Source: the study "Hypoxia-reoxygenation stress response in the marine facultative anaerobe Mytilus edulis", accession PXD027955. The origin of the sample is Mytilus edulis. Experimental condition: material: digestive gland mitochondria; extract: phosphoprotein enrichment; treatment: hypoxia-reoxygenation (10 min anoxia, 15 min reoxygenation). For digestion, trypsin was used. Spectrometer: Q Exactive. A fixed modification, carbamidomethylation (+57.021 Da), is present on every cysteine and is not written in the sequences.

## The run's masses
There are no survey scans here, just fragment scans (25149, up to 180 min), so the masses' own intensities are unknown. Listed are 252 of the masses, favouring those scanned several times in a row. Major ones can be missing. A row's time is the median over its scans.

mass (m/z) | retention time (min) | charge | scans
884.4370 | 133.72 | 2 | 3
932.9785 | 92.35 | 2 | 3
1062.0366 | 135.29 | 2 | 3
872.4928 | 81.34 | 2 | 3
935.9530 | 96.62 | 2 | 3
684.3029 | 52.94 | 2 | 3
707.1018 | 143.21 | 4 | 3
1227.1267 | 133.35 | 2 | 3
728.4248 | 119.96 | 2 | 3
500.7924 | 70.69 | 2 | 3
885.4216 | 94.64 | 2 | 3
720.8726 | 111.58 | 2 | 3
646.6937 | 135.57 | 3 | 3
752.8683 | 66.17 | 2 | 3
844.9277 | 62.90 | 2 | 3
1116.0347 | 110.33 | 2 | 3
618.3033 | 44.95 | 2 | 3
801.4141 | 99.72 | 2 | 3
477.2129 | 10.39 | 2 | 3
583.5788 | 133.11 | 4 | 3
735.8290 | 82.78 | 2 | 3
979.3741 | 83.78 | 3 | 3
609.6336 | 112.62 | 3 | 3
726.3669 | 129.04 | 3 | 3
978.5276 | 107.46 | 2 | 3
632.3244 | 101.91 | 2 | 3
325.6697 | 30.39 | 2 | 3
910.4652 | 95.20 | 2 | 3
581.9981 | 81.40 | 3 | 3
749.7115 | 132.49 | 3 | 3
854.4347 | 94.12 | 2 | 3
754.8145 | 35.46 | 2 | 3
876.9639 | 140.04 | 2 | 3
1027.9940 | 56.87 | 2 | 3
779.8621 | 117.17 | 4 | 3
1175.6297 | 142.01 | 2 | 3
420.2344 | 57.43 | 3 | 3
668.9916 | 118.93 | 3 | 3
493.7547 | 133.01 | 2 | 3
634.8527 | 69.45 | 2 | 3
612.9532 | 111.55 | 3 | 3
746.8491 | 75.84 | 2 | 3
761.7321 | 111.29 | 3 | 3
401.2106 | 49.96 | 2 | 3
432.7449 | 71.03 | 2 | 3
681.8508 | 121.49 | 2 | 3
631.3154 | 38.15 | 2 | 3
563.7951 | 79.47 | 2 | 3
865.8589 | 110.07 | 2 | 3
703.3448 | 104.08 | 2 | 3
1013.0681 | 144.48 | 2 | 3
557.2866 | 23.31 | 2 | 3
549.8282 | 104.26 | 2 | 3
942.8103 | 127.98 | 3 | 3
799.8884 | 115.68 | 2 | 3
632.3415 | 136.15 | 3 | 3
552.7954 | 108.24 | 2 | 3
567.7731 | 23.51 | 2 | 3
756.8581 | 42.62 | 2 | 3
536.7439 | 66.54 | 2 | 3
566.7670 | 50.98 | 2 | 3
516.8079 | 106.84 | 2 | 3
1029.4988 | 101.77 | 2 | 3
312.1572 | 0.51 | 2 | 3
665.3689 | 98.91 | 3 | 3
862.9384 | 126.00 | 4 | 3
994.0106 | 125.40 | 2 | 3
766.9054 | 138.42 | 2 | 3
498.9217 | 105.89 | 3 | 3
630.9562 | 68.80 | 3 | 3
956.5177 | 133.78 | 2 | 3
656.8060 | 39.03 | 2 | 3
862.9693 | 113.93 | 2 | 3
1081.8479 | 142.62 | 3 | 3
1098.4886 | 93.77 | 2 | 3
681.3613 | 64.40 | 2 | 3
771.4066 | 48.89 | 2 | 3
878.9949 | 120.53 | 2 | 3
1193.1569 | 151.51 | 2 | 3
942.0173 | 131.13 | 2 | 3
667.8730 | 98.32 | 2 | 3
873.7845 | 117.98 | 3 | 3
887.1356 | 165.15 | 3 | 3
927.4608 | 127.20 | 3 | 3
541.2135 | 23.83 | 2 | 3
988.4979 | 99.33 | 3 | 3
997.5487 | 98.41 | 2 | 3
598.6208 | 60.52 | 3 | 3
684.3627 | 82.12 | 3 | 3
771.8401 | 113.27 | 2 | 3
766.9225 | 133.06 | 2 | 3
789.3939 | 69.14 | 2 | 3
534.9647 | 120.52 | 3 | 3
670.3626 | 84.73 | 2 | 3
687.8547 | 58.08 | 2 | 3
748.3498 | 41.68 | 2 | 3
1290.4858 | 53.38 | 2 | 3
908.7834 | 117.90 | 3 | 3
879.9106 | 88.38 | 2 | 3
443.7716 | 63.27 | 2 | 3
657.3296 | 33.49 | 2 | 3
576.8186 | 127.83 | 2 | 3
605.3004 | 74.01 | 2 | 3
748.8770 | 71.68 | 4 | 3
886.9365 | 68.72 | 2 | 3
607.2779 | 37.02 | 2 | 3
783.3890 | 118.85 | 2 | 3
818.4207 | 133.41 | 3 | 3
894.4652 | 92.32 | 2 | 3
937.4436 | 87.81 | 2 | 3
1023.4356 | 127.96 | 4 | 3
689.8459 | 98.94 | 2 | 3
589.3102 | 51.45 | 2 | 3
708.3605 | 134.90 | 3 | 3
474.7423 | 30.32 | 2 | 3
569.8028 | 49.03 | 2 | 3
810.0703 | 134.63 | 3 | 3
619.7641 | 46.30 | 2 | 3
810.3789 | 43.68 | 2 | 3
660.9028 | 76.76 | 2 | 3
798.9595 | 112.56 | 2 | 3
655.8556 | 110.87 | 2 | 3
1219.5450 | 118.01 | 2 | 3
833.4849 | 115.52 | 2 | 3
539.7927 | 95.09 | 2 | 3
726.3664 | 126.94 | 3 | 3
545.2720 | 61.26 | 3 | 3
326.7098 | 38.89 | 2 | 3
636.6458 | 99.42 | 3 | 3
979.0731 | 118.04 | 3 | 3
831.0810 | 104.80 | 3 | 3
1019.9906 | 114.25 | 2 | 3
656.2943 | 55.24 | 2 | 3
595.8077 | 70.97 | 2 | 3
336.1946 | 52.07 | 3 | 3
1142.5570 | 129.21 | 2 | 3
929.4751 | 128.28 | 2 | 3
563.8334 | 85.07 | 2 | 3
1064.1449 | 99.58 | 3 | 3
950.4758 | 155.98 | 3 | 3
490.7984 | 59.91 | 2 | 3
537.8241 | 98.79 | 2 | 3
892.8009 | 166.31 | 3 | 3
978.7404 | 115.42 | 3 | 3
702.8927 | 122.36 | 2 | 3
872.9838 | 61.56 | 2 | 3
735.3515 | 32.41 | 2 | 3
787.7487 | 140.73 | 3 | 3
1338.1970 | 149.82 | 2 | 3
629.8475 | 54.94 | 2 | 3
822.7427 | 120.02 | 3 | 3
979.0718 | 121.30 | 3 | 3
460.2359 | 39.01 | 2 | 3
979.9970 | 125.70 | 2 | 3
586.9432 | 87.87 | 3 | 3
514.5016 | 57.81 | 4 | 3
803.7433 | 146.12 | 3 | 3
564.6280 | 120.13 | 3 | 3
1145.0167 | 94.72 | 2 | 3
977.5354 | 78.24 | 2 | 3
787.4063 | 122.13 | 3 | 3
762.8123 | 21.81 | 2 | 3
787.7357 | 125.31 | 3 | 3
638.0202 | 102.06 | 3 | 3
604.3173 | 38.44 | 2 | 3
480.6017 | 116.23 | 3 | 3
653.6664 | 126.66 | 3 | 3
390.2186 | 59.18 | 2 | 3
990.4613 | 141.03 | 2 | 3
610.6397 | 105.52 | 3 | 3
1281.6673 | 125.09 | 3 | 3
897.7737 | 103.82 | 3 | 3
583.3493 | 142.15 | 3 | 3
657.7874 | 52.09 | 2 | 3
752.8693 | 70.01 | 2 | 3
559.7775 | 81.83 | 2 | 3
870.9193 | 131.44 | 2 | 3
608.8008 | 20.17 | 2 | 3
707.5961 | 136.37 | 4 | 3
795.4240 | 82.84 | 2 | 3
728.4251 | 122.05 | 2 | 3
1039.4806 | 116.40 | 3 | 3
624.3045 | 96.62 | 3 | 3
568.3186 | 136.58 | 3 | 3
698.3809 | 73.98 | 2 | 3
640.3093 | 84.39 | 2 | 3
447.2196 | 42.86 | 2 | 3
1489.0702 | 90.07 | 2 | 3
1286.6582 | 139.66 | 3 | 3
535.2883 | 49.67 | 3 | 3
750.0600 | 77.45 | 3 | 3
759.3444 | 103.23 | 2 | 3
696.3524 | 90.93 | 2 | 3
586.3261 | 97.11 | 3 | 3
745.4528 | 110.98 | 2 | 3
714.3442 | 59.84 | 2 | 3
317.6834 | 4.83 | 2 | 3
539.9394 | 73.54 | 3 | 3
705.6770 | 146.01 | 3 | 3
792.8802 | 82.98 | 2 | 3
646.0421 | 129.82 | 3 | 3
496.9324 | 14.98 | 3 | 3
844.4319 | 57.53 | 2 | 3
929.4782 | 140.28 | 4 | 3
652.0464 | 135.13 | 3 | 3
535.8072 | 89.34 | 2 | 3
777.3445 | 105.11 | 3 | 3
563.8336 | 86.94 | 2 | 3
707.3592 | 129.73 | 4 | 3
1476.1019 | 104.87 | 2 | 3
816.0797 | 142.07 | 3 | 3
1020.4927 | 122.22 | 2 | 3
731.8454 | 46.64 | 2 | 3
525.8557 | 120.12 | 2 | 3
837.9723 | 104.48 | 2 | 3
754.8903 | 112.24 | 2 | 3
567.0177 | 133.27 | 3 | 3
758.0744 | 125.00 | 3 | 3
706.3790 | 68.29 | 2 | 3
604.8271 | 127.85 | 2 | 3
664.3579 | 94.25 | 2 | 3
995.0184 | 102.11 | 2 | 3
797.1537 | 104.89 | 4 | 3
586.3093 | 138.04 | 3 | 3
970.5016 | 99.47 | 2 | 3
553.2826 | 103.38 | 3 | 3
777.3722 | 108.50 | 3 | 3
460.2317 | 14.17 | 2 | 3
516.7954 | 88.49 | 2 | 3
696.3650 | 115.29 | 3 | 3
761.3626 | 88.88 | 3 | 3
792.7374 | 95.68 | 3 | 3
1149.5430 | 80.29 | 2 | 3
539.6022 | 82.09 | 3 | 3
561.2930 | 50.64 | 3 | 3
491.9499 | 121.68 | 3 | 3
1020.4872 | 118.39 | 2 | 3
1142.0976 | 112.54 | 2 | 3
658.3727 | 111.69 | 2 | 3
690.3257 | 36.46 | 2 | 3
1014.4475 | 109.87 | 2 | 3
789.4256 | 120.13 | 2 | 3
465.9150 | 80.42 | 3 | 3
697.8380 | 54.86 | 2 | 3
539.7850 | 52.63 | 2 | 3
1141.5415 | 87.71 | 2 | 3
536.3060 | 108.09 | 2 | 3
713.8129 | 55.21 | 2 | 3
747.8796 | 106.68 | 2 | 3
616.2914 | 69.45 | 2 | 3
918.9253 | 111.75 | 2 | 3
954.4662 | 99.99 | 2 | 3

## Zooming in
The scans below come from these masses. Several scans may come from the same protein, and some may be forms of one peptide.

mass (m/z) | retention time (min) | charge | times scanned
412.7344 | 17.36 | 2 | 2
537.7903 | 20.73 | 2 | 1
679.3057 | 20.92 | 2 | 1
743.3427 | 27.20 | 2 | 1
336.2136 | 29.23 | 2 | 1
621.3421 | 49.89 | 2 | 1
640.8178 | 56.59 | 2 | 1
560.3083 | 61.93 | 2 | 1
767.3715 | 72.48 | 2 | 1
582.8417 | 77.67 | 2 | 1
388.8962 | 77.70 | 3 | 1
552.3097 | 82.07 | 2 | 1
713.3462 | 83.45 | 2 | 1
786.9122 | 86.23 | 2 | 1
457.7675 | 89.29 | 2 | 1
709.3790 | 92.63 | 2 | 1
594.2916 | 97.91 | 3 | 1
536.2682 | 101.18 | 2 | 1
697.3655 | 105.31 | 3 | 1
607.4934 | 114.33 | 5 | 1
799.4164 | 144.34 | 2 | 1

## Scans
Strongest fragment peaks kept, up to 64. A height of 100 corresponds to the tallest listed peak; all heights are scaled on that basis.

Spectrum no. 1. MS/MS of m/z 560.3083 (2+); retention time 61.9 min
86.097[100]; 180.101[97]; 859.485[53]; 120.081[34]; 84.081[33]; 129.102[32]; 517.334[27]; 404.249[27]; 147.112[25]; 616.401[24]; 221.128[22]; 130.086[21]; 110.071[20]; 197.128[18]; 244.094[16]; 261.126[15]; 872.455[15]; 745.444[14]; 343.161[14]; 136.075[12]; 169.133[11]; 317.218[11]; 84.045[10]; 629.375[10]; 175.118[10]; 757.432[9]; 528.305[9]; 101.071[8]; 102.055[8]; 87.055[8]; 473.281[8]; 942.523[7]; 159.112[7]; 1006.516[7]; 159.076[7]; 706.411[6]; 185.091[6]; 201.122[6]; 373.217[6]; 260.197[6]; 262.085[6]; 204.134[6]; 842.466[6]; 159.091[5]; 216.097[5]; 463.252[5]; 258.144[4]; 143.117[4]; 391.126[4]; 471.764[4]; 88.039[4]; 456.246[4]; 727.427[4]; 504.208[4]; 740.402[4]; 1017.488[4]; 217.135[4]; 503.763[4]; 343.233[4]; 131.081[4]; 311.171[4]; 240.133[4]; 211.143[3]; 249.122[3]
Suggested sequence: LM(ox)NEVLSGIK [99%]
Protein: ABC-type glutathione-S-conjugate transporter (MEDL_58074, A0A8S3UR05)
Labelled peaks: 84.045 is immonium E-18 | 84.081 is immonium K-17 | 86.097 is immonium L/I | 87.055 is immonium N | 102.055 is immonium E | 129.102 is y1-18 | 130.086 is y1-17 | 147.112 is y1 | 197.128 is b2-64 | 240.133 is int LSG-18 | 258.144 is int LSG | 260.197 is y2 | 261.126 is b2 | 311.171 is b3-64 | 317.218 is y3 | 343.161 is int NEV | 391.126 is int M(ox)NE | 404.249 is y4 | 456.246 is int NEVL | 471.764 is y9-64(2+) | 503.763 is y9(2+) | 504.208 is b4 | 517.334 is y5 | 528.305 is prec-64(2+) | 616.401 is y6 | 727.427 is y7-18 | 745.444 is y7 | 842.466 is y8-17 | 859.485 is y8 | 942.523 is y9-64 | 1006.516 is y9

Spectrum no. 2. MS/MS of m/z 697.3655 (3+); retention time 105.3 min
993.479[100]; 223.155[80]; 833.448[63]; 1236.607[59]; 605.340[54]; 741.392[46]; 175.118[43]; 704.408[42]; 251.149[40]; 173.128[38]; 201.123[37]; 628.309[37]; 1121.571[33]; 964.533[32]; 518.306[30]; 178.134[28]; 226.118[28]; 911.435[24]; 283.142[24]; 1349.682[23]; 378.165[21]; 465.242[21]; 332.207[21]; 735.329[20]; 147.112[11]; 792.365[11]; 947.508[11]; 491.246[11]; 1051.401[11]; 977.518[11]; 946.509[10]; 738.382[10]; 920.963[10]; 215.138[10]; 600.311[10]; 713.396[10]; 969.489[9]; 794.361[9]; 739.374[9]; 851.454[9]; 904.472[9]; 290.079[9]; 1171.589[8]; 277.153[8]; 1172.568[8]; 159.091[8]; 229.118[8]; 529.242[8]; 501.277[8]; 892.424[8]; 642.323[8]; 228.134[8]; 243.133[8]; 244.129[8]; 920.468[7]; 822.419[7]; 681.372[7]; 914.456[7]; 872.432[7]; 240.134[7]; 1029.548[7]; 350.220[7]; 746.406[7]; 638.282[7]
Suggested sequence: HIVDYLIDKCEVSPFVR [99%]
Protein: ANKRD50 (MEDL_17266, A0A8S3R145)
Labelled peaks: 175.118 is y1 | 201.123 is int ID-28 | 223.155 is a2 | 229.118 is int ID | 244.129 is int DK | 251.149 is b2 | 277.153 is int YL | 290.079 is int CE | 332.207 is b3-18 | 350.220 is b3 | 378.165 is int VDY | 465.242 is b4 | 491.246 is int IVDY | 501.277 is y4-17 | 518.306 is y4 | 600.311 is a5 | 605.340 is y5 | 628.309 is b5 | 704.408 is y6 | 713.396 is a6 | 741.392 is b6 | 833.448 is y7 | 920.468 is y15(2+) | 920.963 is y15(2+) iso1 | 993.479 is y8 | 1121.571 is y9 | 1236.607 is y10 | 1349.682 is y11

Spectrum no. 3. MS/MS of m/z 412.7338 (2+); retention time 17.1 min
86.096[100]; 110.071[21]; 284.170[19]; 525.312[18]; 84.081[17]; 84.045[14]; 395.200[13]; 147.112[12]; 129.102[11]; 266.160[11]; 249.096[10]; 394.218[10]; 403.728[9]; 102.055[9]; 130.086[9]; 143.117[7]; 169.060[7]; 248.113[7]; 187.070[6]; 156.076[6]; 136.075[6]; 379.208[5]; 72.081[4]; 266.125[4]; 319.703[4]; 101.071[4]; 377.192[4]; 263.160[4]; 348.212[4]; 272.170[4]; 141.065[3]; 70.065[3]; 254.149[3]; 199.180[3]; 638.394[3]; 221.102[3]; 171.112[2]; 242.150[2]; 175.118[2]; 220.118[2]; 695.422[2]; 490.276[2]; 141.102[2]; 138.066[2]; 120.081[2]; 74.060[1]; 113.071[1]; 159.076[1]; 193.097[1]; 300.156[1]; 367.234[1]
Suggested sequence: EGLLQHK [80%]
Protein: ABC-type glutathione-S-conjugate transporter (MEDL_58074, A0A8S3UR05), if the peptide is right
Labelled peaks: 84.045 is immonium E-18 | 84.081 is immonium K-17 | 86.096 is immonium L/I | 101.071 is immonium Q | 102.055 is a1 | 110.071 is immonium H | 129.102 is y1-18 | 130.086 is y1-17 | 143.117 is int GL-28 | 147.112 is y1 | 159.076 is a2 | 169.060 is b2-18 | 171.112 is int GL | 187.070 is b2 | 242.150 is int LQ | 263.160 is y4(2+) | 266.125 is int QH | 266.160 is y2-18 | 284.170 is y2 | 300.156 is b3 | 319.703 is y5(2+) | 348.212 is y6(2+) | 379.208 is int LQH | 394.218 is y3-18 | 395.200 is y3-17 | 403.728 is prec-18(2+) | 525.312 is y4 | 638.394 is y5 | 695.422 is y6

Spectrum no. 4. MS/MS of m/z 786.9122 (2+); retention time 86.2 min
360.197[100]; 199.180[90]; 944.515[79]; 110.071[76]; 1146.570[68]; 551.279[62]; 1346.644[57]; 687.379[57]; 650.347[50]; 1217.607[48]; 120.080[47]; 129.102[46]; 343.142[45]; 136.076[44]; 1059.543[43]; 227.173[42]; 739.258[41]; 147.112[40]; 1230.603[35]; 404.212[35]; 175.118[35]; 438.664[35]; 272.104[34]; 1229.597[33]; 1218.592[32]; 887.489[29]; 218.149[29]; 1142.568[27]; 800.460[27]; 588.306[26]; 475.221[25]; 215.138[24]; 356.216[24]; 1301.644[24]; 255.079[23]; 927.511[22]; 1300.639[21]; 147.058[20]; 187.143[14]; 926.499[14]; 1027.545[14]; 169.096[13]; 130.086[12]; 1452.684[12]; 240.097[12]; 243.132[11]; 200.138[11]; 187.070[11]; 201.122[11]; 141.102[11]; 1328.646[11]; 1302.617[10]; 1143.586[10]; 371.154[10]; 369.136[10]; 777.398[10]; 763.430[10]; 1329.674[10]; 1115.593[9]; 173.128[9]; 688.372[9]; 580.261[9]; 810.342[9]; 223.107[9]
Suggested sequence: LIEASDGSIVIDGQR [99%]
Protein: ABC-type glutathione-S-conjugate transporter (MEDL_58074, A0A8S3UR05)
Labelled peaks: 173.128 is int SI-28 | 175.118 is y1 | 199.180 is a2 | 201.122 is int SI | 215.138 is int IE-28 | 227.173 is b2 | 243.132 is int IE | 356.216 is b3 | 360.197 is y3 | 475.221 is y4 | 588.306 is y5 | 687.379 is y6 | 800.460 is y7 | 887.489 is y8 | 926.499 is y9-18 | 944.515 is y9 | 1059.543 is y10 | 1146.570 is y11 | 1217.607 is y12 | 1328.646 is y13-18 | 1346.644 is y13

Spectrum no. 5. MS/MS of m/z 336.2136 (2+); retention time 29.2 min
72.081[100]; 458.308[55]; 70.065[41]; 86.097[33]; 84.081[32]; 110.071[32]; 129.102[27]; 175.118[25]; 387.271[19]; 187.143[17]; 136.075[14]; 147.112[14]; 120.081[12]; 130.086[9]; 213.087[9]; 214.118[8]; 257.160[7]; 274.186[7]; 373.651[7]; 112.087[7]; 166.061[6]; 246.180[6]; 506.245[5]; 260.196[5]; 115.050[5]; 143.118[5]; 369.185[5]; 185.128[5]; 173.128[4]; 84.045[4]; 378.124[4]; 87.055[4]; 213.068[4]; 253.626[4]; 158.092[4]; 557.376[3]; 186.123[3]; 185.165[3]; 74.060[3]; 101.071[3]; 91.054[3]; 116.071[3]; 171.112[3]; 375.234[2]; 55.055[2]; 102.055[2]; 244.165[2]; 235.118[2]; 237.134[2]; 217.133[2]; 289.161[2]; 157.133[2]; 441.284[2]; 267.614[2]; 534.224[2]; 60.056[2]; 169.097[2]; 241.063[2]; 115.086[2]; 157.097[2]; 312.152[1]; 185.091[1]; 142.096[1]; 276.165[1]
Suggested sequence: GGVALVR [98%]
Protein: SEPN1 (MEDL_64883, A0A8S3V5T6)
Labelled peaks: 72.081 is immonium V | 86.097 is immonium L/I | 87.055 is a2 | 112.087 is immonium R-17 | 115.050 is b2 | 129.102 is int GV-28 | 143.118 is int VA-28 | 157.097 is int GV | 157.133 is int AL-28 | 158.092 is y1-17 | 171.112 is int VA | 175.118 is y1 | 185.128 is int AL | 186.123 is a3 | 214.118 is b3 | 257.160 is y2-17 | 274.186 is y2 | 387.271 is y3 | 441.284 is y4-17 | 458.308 is y4 | 557.376 is y5

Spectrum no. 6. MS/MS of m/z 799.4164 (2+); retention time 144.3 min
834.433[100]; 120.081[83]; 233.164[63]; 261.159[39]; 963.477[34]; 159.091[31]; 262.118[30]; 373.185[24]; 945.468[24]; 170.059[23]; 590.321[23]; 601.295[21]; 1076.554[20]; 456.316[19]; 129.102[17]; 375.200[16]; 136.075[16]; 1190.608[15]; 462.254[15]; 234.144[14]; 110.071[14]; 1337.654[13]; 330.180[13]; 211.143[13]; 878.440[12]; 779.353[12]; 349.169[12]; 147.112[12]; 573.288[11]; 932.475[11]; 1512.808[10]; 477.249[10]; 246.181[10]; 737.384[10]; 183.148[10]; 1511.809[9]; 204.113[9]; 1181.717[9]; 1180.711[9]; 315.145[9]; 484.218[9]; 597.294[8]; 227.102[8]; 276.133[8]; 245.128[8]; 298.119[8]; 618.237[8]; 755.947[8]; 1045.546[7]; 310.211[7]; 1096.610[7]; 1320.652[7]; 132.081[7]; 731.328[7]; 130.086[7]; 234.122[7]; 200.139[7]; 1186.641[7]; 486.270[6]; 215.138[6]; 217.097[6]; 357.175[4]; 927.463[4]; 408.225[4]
Suggested sequence: FLFNIEPFQLDSK [99%]
Protein: SYT12 (MEDL_39556, A0A8S3SYC7)
Labelled peaks: 120.081 is immonium F | 129.102 is y1-18 | 130.086 is y1-17 | 147.112 is y1 | 227.102 is int EP | 233.164 is a2 | 234.122 is int FN-28 | 234.144 is y2 | 245.128 is int PF | 261.159 is b2 | 262.118 is int FN | 276.133 is int FQ | 349.169 is y3 | 357.175 is int NIE | 373.185 is int PFQ | 375.200 is int LFN | 408.225 is b3 | 462.254 is y4 | 486.270 is int PFQL | 573.288 is y5-17 | 590.321 is y5 | 601.295 is int PFQLD | 737.384 is y6 | 834.433 is y7 | 945.468 is y8-18 | 963.477 is y8 | 1076.554 is y9 | 1190.608 is y10 | 1320.652 is y11-17 | 1337.654 is y11

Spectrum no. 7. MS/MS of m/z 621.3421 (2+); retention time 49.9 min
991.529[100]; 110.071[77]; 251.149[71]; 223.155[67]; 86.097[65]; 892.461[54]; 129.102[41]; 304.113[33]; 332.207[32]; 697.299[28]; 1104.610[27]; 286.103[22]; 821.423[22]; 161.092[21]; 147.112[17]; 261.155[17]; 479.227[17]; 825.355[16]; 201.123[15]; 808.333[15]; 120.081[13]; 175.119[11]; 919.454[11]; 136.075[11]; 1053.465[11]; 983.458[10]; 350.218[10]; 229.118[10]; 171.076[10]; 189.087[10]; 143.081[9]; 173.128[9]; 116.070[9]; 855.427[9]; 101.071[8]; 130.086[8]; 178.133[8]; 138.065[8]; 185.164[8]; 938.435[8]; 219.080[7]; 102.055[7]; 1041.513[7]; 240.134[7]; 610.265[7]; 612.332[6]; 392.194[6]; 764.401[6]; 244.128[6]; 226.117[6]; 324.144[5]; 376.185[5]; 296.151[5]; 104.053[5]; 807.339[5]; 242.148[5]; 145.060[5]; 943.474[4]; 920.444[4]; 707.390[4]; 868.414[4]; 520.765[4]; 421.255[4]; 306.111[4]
Suggested sequence: HLVAGGFAGAVSR [75%]
Labelled peaks: 86.097 is immonium L/I | 110.071 is immonium H | 120.081 is immonium F | 175.119 is y1 | 223.155 is a2 | 251.149 is b2 | 332.207 is b3-18 | 350.218 is b3 | 421.255 is b4 | 612.332 is prec-18(2+) | 764.401 is y8 | 821.423 is y9 | 892.461 is y10 | 991.529 is y11 | 1104.610 is y12

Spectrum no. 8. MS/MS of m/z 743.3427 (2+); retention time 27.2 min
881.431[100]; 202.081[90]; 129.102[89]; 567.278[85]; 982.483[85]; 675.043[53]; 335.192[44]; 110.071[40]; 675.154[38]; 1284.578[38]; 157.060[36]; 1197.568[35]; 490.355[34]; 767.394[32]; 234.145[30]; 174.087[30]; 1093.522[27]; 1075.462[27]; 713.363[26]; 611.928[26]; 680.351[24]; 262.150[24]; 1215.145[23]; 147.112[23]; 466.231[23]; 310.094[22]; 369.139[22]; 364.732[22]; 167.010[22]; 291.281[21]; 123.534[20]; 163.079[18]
Suggested sequence: NSSSQTNSITMTSK [99%]
Protein: GPR139 (MEDL_64459, A0A8S3V6C1)
Labelled peaks: 129.102 is y1-18 | 147.112 is y1 | 174.087 is a2 | 202.081 is b2 | 234.145 is y2 | 335.192 is y3 | 466.231 is y4 | 567.278 is y5 | 767.394 is y7 | 881.431 is y8 | 982.483 is y9 | 1093.522 is y10-17 | 1197.568 is y11

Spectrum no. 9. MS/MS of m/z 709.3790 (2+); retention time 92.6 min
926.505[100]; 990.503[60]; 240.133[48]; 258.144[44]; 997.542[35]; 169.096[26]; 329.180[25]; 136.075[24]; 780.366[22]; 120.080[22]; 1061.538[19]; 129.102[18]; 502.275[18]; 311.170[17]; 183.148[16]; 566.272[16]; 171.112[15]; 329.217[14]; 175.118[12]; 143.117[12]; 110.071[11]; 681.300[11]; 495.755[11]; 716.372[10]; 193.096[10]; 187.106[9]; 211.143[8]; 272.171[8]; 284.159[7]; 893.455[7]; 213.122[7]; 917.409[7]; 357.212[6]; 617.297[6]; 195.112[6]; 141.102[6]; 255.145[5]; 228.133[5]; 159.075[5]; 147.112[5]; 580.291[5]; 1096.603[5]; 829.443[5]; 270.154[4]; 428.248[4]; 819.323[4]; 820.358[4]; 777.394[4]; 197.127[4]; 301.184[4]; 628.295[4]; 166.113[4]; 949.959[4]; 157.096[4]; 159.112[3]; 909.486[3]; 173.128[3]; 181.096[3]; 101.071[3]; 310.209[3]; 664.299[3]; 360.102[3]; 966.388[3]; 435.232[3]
Suggested sequence: VSAVAPIVDFM(ox)PR [99%]
Protein: GPR158/179 extracellular domain-containing protein (MEDL_55765, A0A8S3UBG0)
Labelled peaks: 120.080 is immonium F | 143.117 is int AV-28 | 159.075 is int SA | 159.112 is a2 | 169.096 is b2-18 | 171.112 is int AV | 175.118 is y1 | 183.148 is int PI-28 | 187.106 is b2 | 211.143 is int PI | 240.133 is b3-18 | 255.145 is y2-17 | 258.144 is b3 | 272.171 is y2 | 310.209 is int PIV | 329.180 is int SAVA | 329.217 is a4 | 357.212 is b4 | 428.248 is b5 | 495.755 is y8(2+) | 502.275 is y4-64 | 566.272 is y4 | 617.297 is y5-64 | 681.300 is y5 | 716.372 is y6-64 | 780.366 is y6 | 893.455 is y7 | 926.505 is y8-64 | 990.503 is y8 | 997.542 is y9-64 | 1061.538 is y9 | 1096.603 is y10-64

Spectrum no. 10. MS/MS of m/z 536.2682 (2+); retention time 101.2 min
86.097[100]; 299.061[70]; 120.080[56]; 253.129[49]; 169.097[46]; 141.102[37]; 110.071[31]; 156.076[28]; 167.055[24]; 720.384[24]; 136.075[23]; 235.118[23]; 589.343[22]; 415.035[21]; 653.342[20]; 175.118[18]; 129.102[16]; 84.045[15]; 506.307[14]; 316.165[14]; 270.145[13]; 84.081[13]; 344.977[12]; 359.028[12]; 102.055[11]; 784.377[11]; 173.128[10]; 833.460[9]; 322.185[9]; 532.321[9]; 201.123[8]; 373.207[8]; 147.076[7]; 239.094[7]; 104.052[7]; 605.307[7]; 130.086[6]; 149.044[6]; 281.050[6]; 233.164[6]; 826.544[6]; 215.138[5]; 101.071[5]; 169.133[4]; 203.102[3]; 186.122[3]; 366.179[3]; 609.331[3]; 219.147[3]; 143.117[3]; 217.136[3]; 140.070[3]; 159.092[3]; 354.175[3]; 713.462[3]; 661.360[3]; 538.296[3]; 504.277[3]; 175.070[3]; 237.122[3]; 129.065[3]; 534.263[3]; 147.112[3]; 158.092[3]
Suggested sequence: SSLMM(ox)ALFR [98%]
Protein: ABC-type glutathione-S-conjugate transporter (MEDL_58074, A0A8S3UR05)
Labelled peaks: 86.097 is immonium L/I | 104.052 is immonium M | 120.080 is immonium F | 147.076 is a2 | 158.092 is y1-17 | 175.070 is b2 | 175.118 is y1 | 270.145 is b3-18 | 322.185 is y2 | 506.307 is y4 | 589.343 is y5-64 | 653.342 is y5 | 720.384 is y6-64 | 784.377 is y6 | 833.460 is y7-64

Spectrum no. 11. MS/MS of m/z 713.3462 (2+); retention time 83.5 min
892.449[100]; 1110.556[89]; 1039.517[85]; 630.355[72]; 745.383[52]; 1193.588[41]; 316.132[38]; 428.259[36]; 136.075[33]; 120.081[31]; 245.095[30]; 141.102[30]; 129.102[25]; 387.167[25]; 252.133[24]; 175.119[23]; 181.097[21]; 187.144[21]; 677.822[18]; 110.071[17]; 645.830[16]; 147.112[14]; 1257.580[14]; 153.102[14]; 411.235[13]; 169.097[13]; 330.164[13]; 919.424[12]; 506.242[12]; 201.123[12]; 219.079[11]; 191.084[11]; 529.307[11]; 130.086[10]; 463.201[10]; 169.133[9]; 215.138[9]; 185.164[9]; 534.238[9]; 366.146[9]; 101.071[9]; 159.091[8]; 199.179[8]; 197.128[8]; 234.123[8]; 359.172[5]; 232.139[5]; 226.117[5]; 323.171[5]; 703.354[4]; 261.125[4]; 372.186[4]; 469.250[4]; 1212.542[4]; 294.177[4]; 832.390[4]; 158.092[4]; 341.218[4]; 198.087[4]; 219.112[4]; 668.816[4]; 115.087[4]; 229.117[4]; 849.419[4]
Suggested sequence: APM(ox)AFFDTTPVGR [99%]
Protein: ABC-type glutathione-S-conjugate transporter (MEDL_58074, A0A8S3UR05)
Labelled peaks: 120.081 is immonium F | 141.102 is a2 | 158.092 is y1-17 | 169.097 is b2 | 169.133 is int PV-28 | 175.119 is y1 | 191.084 is int M(ox)A-28 | 197.128 is int PV | 219.079 is int M(ox)A | 219.112 is int AF | 232.139 is y2 | 245.095 is int PM(ox) | 252.133 is b3-64 | 316.132 is b3 | 323.171 is b4-64 | 359.172 is a4 | 366.146 is int M(ox)AF | 387.167 is b4 | 411.235 is y4-17 | 428.259 is y4 | 463.201 is int PM(ox)AF | 506.242 is a5 | 529.307 is y5 | 534.238 is b5 | 630.355 is y6 | 645.830 is y12-64(2+) | 668.816 is y12-18(2+) | 677.822 is y12(2+) | 745.383 is y7 | 892.449 is y8 | 1039.517 is y9 | 1110.556 is y10 | 1193.588 is y11-64 | 1257.580 is y11

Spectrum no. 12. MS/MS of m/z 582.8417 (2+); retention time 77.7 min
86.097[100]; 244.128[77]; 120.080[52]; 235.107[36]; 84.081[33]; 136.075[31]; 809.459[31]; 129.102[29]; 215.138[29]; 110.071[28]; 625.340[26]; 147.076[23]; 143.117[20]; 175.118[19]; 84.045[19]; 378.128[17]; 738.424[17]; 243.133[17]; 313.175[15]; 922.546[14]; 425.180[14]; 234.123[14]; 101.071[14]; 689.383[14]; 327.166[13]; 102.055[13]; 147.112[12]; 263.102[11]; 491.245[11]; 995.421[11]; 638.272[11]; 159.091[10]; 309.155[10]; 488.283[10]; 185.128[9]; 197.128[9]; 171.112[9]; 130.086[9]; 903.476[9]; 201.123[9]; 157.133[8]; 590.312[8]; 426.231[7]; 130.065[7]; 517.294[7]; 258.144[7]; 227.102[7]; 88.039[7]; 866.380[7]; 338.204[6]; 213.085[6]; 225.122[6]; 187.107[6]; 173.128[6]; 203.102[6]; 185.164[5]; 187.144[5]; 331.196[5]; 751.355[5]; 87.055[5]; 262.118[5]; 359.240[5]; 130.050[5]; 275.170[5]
Suggested sequence: ELLAVVM(ox)FVK [90%]
Protein: Retrovirus-related Pol polyprotein from transposon 17.6 (MEDL_10438, A0A8S3QIT3)
Labelled peaks: 84.045 is immonium E-18 | 84.081 is immonium K-17 | 86.097 is immonium L/I | 102.055 is a1 | 120.080 is immonium F | 129.102 is y1-18 | 130.086 is y1-17 | 147.112 is y1 | 215.138 is a2 | 225.122 is b2-18 | 243.133 is b2 | 338.204 is b3-18 | 738.424 is y6 | 809.459 is y7 | 922.546 is y8
Probable co-eluting peptide: DFDVVVSEQK [z=2] - 263.102 is b2 | 275.170 is y2 | 378.128 is b3 | 491.245 is y4 | 590.312 is y5 | 689.383 is y6 | 903.476 is y8

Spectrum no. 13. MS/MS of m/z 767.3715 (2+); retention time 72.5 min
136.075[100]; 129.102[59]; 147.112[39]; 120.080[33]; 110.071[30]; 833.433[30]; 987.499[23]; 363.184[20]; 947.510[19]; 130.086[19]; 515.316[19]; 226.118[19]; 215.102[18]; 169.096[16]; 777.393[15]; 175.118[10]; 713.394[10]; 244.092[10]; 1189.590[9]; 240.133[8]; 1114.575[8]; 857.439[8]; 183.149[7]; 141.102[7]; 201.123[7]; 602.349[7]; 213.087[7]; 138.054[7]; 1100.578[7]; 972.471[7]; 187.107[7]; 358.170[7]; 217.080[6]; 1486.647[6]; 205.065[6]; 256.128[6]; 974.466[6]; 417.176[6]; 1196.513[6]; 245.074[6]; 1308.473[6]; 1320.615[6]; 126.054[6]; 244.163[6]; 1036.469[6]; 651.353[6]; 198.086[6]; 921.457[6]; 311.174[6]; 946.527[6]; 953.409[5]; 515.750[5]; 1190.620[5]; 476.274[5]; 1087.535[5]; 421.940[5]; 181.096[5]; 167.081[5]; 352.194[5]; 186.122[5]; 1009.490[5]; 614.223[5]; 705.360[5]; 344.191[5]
Suggested sequence: VDENEITQQISEK isolated at M+1 [80%] or VDEN(deam)EITQQISEK [15%]
Protein: ANKRD50 (MEDL_17266, A0A8S3R145)
Labelled peaks, taking the likeliest candidate: 129.102 is y1-18 | 130.086 is y1-17 | 147.112 is y1 | 187.107 is a2 | 215.102 is b2 | 363.184 is y3 | 476.274 is y4 | 833.433 is y7 | 946.527 is y8 | 1189.590 is y10

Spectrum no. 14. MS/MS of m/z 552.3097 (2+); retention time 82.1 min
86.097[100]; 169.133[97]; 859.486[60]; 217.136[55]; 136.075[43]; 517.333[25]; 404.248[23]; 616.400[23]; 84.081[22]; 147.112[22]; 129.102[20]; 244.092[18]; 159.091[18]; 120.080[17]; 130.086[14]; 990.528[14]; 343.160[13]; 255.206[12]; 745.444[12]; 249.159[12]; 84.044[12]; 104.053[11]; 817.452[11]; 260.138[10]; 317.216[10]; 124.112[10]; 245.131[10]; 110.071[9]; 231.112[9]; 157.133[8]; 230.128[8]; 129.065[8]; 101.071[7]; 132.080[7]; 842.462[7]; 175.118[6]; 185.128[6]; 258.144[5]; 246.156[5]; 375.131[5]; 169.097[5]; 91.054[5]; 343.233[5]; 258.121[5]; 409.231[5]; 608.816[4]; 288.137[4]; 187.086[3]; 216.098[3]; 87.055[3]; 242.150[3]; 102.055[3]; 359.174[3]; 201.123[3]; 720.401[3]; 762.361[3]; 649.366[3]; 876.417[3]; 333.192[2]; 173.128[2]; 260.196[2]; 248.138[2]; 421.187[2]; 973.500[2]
Compared with scan 1, the neutral mass is about 16.00 Da lighter. Recurring here: scan 1's y1, y2, y3, y4, y5, y6, y7 and y8. Moved by the same mass: that scan's b2 to 245.131, y9 to 990.528.
Suggested sequence: LMNEVLSGIK [99%]
Protein: ABC-type glutathione-S-conjugate transporter (MEDL_58074, A0A8S3UR05)
Labelled peaks: 84.044 is immonium E-18 | 84.081 is immonium K-17 | 86.097 is immonium L/I | 87.055 is immonium N | 102.055 is immonium E | 104.053 is immonium M | 129.102 is y1-18 | 130.086 is y1-17 | 147.112 is y1 | 173.128 is int LS-28 | 201.123 is int LS | 216.098 is int NE-28 | 217.136 is a2 | 244.092 is int NE | 245.131 is b2 | 258.144 is int LSG | 260.196 is y2 | 317.216 is y3 | 343.160 is int NEV | 359.174 is b3 | 375.131 is int MNE | 404.248 is y4 | 517.333 is y5 | 616.400 is y6 | 745.444 is y7 | 842.462 is y8-17 | 859.486 is y8 | 973.500 is y9-17 | 990.528 is y9

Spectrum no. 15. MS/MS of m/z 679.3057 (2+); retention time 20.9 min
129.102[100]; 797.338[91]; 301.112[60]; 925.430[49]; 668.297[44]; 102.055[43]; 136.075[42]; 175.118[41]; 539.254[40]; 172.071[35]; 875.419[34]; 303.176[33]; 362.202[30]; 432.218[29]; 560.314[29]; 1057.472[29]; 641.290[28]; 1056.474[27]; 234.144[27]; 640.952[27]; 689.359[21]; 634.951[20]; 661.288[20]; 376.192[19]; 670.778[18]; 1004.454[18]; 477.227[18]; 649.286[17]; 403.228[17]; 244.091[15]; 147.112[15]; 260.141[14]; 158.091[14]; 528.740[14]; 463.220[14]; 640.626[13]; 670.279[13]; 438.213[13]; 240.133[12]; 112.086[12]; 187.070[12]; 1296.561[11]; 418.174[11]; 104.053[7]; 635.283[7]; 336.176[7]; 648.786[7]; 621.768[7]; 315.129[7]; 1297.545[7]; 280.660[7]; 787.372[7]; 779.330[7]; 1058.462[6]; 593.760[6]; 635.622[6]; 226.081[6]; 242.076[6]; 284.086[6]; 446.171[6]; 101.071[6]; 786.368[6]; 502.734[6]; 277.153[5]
Suggested sequence: not identified

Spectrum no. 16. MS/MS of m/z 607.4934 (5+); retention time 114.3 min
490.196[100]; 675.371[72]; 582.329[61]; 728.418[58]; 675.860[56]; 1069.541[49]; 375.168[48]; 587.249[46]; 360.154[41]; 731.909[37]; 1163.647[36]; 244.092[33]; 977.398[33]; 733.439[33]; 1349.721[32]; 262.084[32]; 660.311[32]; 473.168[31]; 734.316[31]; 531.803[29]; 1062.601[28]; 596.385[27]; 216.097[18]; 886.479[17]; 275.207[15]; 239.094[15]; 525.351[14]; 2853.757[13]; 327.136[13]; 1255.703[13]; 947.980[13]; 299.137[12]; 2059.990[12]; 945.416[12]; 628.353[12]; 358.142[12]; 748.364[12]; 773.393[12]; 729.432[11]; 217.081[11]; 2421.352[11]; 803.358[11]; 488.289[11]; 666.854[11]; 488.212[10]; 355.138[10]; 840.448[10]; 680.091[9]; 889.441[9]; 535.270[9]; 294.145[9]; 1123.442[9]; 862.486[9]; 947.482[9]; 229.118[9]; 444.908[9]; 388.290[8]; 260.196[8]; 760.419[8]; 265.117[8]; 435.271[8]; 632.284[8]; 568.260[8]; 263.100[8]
Suggested sequence: M(ox)NLDPFDQYTDSQIWTSLEHAHLKK [99%]
Protein: ABC-type glutathione-S-conjugate transporter (MEDL_58074, A0A8S3UR05)
Labelled peaks: 216.097 is int SQ | 217.081 is int TD | 229.118 is int LD | 244.092 is int DQ | 262.084 is b2 | 263.100 is int FD | 265.117 is int YT | 275.207 is y2 | 358.142 is b3-17 | 360.154 is int DPF | 375.168 is b3 | 388.290 is y3 | 473.168 is b4-17 | 488.212 is int PFDQ | 488.289 is y8(2+) | 490.196 is b4 | 525.351 is y4 | 531.803 is y9(2+) | 582.329 is y10(2+) | 587.249 is b5 | 596.385 is y5 | 666.854 is y11-17(2+) | 675.371 is y11(2+) | 731.909 is y12(2+) | 733.439 is y6 | 734.316 is b6 | 862.486 is y7 | 947.482 is y16(2+) | 947.980 is y16(2+) iso1 | 977.398 is b8 | 1062.601 is y9 | 1123.442 is b9-17 | 1163.647 is y10 | 1349.721 is y11

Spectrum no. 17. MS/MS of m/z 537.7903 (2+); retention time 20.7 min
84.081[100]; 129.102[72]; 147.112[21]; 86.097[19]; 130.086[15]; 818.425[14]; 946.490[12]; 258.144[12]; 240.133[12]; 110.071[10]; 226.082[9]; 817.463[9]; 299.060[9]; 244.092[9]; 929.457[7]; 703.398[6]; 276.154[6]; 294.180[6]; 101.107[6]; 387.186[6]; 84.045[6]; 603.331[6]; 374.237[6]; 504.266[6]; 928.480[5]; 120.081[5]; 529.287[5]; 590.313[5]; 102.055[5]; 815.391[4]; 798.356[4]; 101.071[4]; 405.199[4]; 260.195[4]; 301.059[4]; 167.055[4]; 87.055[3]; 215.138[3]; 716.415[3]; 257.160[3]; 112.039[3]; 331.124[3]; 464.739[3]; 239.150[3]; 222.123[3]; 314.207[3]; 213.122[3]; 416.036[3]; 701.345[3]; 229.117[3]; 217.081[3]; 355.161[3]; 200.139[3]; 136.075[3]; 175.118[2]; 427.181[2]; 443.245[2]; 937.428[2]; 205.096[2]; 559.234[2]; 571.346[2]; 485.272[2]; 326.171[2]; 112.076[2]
Suggested sequence: KQDLSENIK [99%]
Protein: EGF-like domain-containing protein (MEDL_18964, A0A8S3R9J6)
Labelled peaks: 84.045 is immonium E-18 | 84.081 is immonium K-17 | 86.097 is immonium L/I | 87.055 is immonium N | 101.071 is immonium Q | 101.107 is a1 | 102.055 is immonium E | 129.102 is y1-18 | 130.086 is y1-17 | 147.112 is y1 | 239.150 is b2-18 | 240.133 is b2-17 | 257.160 is b2 | 260.195 is y2 | 331.124 is int SEN | 355.161 is b3-17 | 374.237 is y3 | 464.739 is b8(2+) | 485.272 is b4 | 590.313 is y5 | 701.345 is b6 | 703.398 is y6 | 798.356 is b7-17 | 815.391 is b7 | 818.425 is y7 | 928.480 is b8 | 929.457 is y8-17 | 946.490 is y8
Probable co-eluting peptide: KETIVVEEK [z=2] - 258.144 is b2 | 276.154 is y2 | 405.199 is y3 | 504.266 is y4 | 571.346 is b5 | 603.331 is y5 | 716.415 is y6 | 817.463 is y7

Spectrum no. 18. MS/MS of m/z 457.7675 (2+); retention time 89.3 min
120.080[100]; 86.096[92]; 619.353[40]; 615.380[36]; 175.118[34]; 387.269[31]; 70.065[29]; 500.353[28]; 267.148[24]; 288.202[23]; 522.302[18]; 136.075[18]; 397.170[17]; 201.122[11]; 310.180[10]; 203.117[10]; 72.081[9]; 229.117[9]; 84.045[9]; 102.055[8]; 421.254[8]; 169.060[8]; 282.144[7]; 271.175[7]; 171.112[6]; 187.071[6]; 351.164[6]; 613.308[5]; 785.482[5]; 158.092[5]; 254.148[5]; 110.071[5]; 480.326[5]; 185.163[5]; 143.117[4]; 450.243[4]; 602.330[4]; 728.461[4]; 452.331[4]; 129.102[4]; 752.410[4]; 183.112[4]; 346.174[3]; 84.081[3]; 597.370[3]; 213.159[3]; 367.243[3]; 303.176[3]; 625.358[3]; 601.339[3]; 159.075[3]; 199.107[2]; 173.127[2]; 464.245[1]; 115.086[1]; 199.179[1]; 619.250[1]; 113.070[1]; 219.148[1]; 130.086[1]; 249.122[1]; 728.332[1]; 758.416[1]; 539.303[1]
Suggested sequence: EGLDLVIR [80%] or EGLDLVLR [15%]
Protein: ABC-type glutathione-S-conjugate transporter (MEDL_58074, A0A8S3UR05)
Labelled peaks, taking the likeliest candidate: 72.081 is immonium V | 84.045 is immonium E-18 | 86.096 is immonium L/I | 102.055 is a1 | 143.117 is int GL-28 | 158.092 is y1-17 | 159.075 is a2 | 169.060 is b2-18 | 171.112 is int GL | 175.118 is y1 | 185.163 is int LV-28 | 187.071 is b2 | 201.122 is int LD-28 | 213.159 is int LV | 229.117 is int LD | 271.175 is y2-17 | 282.144 is b3-18 | 288.202 is y2 | 387.269 is y3 | 397.170 is b4-18 | 500.353 is y4 | 597.370 is y5-18 | 615.380 is y5 | 728.461 is y6 | 785.482 is y7

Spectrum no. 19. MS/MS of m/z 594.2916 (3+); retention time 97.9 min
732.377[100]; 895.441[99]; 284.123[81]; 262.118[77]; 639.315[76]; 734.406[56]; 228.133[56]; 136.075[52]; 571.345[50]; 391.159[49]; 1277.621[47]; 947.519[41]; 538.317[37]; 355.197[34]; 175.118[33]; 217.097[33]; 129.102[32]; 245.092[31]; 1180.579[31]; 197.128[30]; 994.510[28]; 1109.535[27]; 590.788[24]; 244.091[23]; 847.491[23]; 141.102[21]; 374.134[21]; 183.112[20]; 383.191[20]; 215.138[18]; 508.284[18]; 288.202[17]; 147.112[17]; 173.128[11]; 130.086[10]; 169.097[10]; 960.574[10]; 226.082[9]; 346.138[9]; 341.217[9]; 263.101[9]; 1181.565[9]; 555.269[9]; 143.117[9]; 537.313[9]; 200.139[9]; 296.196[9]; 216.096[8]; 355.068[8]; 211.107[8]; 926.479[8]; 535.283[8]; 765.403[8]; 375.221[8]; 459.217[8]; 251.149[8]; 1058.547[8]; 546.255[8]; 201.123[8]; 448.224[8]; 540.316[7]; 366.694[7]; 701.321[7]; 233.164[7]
Suggested sequence: FNEIPADVYHSFSVR [99%]
Protein: TAPT1 (MEDL_67719, A0A8S3VMN2)
Labelled peaks: 136.075 is immonium Y | 141.102 is int PA-28 | 169.097 is int PA | 175.118 is y1 | 216.096 is int NE-28 | 226.082 is int NE-18 | 244.091 is int NE | 245.092 is b2-17 | 262.118 is b2 | 284.123 is int PAD | 366.694 is y6(2+) | 374.134 is b3-17 | 383.191 is int PADV | 391.159 is b3 | 448.224 is y7(2+) | 508.284 is y4 | 546.255 is int PADVY | 555.269 is y9(2+) | 590.788 is y10(2+) | 639.315 is y11(2+) | 732.377 is y6 | 895.441 is y7 | 994.510 is y8 | 1109.535 is y9 | 1180.579 is y10 | 1277.621 is y11

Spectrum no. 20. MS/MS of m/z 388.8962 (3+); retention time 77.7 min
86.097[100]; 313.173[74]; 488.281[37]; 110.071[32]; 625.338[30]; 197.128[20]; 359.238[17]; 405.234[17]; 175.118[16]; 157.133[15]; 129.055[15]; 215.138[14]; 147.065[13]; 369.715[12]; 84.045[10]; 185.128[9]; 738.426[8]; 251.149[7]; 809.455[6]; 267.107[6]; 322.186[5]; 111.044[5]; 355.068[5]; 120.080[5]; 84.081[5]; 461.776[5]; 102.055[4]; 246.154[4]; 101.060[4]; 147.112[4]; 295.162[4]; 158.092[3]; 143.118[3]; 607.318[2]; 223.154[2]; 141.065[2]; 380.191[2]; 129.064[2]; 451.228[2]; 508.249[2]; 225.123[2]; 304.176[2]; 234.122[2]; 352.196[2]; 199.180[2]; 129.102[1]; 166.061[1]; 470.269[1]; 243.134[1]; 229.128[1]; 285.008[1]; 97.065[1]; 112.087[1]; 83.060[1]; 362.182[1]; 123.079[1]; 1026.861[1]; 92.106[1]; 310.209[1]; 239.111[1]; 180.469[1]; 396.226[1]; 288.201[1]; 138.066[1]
Suggested sequence: ELLAVVM(ox)FVK [40%]
Protein: Retrovirus-related Pol polyprotein from transposon 17.6 (MEDL_10438, A0A8S3QIT3), if the peptide is right
Labelled peaks: 84.045 is immonium E-18 | 84.081 is immonium K-17 | 86.097 is immonium L/I | 102.055 is a1 | 120.080 is immonium F | 129.102 is y1-18 | 147.112 is y1 | 197.128 is y3(2+) | 215.138 is a2 | 225.123 is b2-18 | 243.134 is b2 | 369.715 is y6(2+) | 405.234 is y7(2+) | 461.776 is y8(2+) | 738.426 is y6 | 809.455 is y7

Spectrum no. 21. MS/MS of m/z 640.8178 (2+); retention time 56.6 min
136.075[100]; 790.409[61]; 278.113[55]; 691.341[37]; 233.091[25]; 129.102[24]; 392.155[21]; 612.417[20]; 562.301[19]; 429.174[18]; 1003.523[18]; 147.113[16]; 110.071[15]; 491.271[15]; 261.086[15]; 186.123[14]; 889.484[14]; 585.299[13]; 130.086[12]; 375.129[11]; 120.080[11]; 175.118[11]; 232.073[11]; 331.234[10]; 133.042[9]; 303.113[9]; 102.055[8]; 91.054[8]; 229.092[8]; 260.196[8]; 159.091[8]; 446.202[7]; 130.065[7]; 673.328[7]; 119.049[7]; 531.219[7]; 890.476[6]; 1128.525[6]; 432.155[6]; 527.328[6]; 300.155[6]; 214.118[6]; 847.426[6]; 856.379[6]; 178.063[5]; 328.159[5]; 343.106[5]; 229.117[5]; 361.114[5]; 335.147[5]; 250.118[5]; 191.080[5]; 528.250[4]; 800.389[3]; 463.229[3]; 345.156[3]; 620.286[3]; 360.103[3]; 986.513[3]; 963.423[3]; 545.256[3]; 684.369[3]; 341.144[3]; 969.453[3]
Suggested sequence: YNNVVEACALK [99%]
Protein: ABC-type glutathione-S-conjugate transporter (MEDL_58074, A0A8S3UR05)
Labelled peaks: 102.055 is immonium E | 129.102 is y1-18 | 130.086 is y1-17 | 133.042 is immonium C(cam) | 136.075 is immonium Y | 147.113 is y1 | 186.123 is int NV-28 | 214.118 is int NV | 229.092 is int NN | 229.117 is int VE | 232.073 is int AC | 250.118 is a2 | 260.196 is y2 | 261.086 is b2-17 | 278.113 is b2 | 300.155 is int VEA | 303.113 is int ACA | 328.159 is int NNV | 331.234 is y3 | 343.106 is int EAC-18 | 345.156 is int CAL | 361.114 is int EAC | 375.129 is b3-17 | 392.155 is b3 | 432.155 is int EACA | 491.271 is y4 | 562.301 is y5 | 673.328 is y6-18 | 691.341 is y6 | 790.409 is y7 | 889.484 is y8 | 986.513 is y9-17 | 1003.523 is y9

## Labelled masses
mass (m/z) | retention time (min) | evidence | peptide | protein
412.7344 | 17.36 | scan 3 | EGLLQHK (uncertain) | ABC-type glutathione-S-conjugate transporter (A0A8S3UR05), if the peptide is right
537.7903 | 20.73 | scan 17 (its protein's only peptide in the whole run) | KQDLSENIK | EGF-like domain-containing protein (A0A8S3R9J6) (rests on one peptide)
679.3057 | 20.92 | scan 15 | unlabelled | -
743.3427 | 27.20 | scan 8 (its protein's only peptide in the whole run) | NSSSQTNSITMTSK | GPR139 (A0A8S3V6C1) (rests on one peptide)
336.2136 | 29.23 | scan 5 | GGVALVR | SEPN1 (A0A8S3V5T6)
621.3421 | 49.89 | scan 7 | HLVAGGFAGAVSR (uncertain) | -
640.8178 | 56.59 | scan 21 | YNNVVEACALK | ABC-type glutathione-S-conjugate transporter (A0A8S3UR05)
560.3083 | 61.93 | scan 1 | LM(ox)NEVLSGIK | ABC-type glutathione-S-conjugate transporter (A0A8S3UR05)
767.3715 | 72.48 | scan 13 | VDENEITQQISEK isolated at M+1 (uncertain) | ANKRD50 (A0A8S3R145)
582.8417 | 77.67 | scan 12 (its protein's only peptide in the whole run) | ELLAVVM(ox)FVK | Retrovirus-related Pol polyprotein from transposon 17.6 (A0A8S3QIT3) (rests on one peptide)
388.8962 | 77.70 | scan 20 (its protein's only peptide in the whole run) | ELLAVVM(ox)FVK (only a guess) | Retrovirus-related Pol polyprotein from transposon 17.6 (A0A8S3QIT3), if the peptide is right (rests on one peptide)
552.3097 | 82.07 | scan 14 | LMNEVLSGIK | ABC-type glutathione-S-conjugate transporter (A0A8S3UR05)
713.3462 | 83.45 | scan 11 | APM(ox)AFFDTTPVGR | ABC-type glutathione-S-conjugate transporter (A0A8S3UR05)
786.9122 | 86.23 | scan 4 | LIEASDGSIVIDGQR | ABC-type glutathione-S-conjugate transporter (A0A8S3UR05)
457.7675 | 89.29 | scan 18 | EGLDLVIR (I or L uncertain) | ABC-type glutathione-S-conjugate transporter (A0A8S3UR05)
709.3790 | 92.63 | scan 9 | VSAVAPIVDFM(ox)PR | GPR158/179 extracellular domain-containing protein (A0A8S3UBG0)
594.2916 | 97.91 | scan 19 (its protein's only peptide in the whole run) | FNEIPADVYHSFSVR | TAPT1 (A0A8S3VMN2) (rests on one peptide)
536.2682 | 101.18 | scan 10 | SSLMM(ox)ALFR | ABC-type glutathione-S-conjugate transporter (A0A8S3UR05)
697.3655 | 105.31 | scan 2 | HIVDYLIDKCEVSPFVR | ANKRD50 (A0A8S3R145)
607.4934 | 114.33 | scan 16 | M(ox)NLDPFDQYTDSQIWTSLEHAHLKK | ABC-type glutathione-S-conjugate transporter (A0A8S3UR05)
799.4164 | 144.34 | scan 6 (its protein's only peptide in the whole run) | FLFNIEPFQLDSK | SYT12 (A0A8S3SYC7) (rests on one peptide)

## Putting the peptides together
- Scans 1, 4, 10, 11, 14, 16, 18 and 21: 7 peptides of ABC-type glutathione-S-conjugate transporter (MEDL_58074, A0A8S3UR05). These scans cover residues 426-435, 697-707, 1040-1052, 1269-1276, 1299-1322 and 1547-1571 of its 1942 residues. Scan 3 may belong here too.
- Scans 2 and 13: 2 peptides of ANKRD50 (MEDL_17266, A0A8S3R145). These scans cover residues 447-463 and 475-487 of its 880 residues.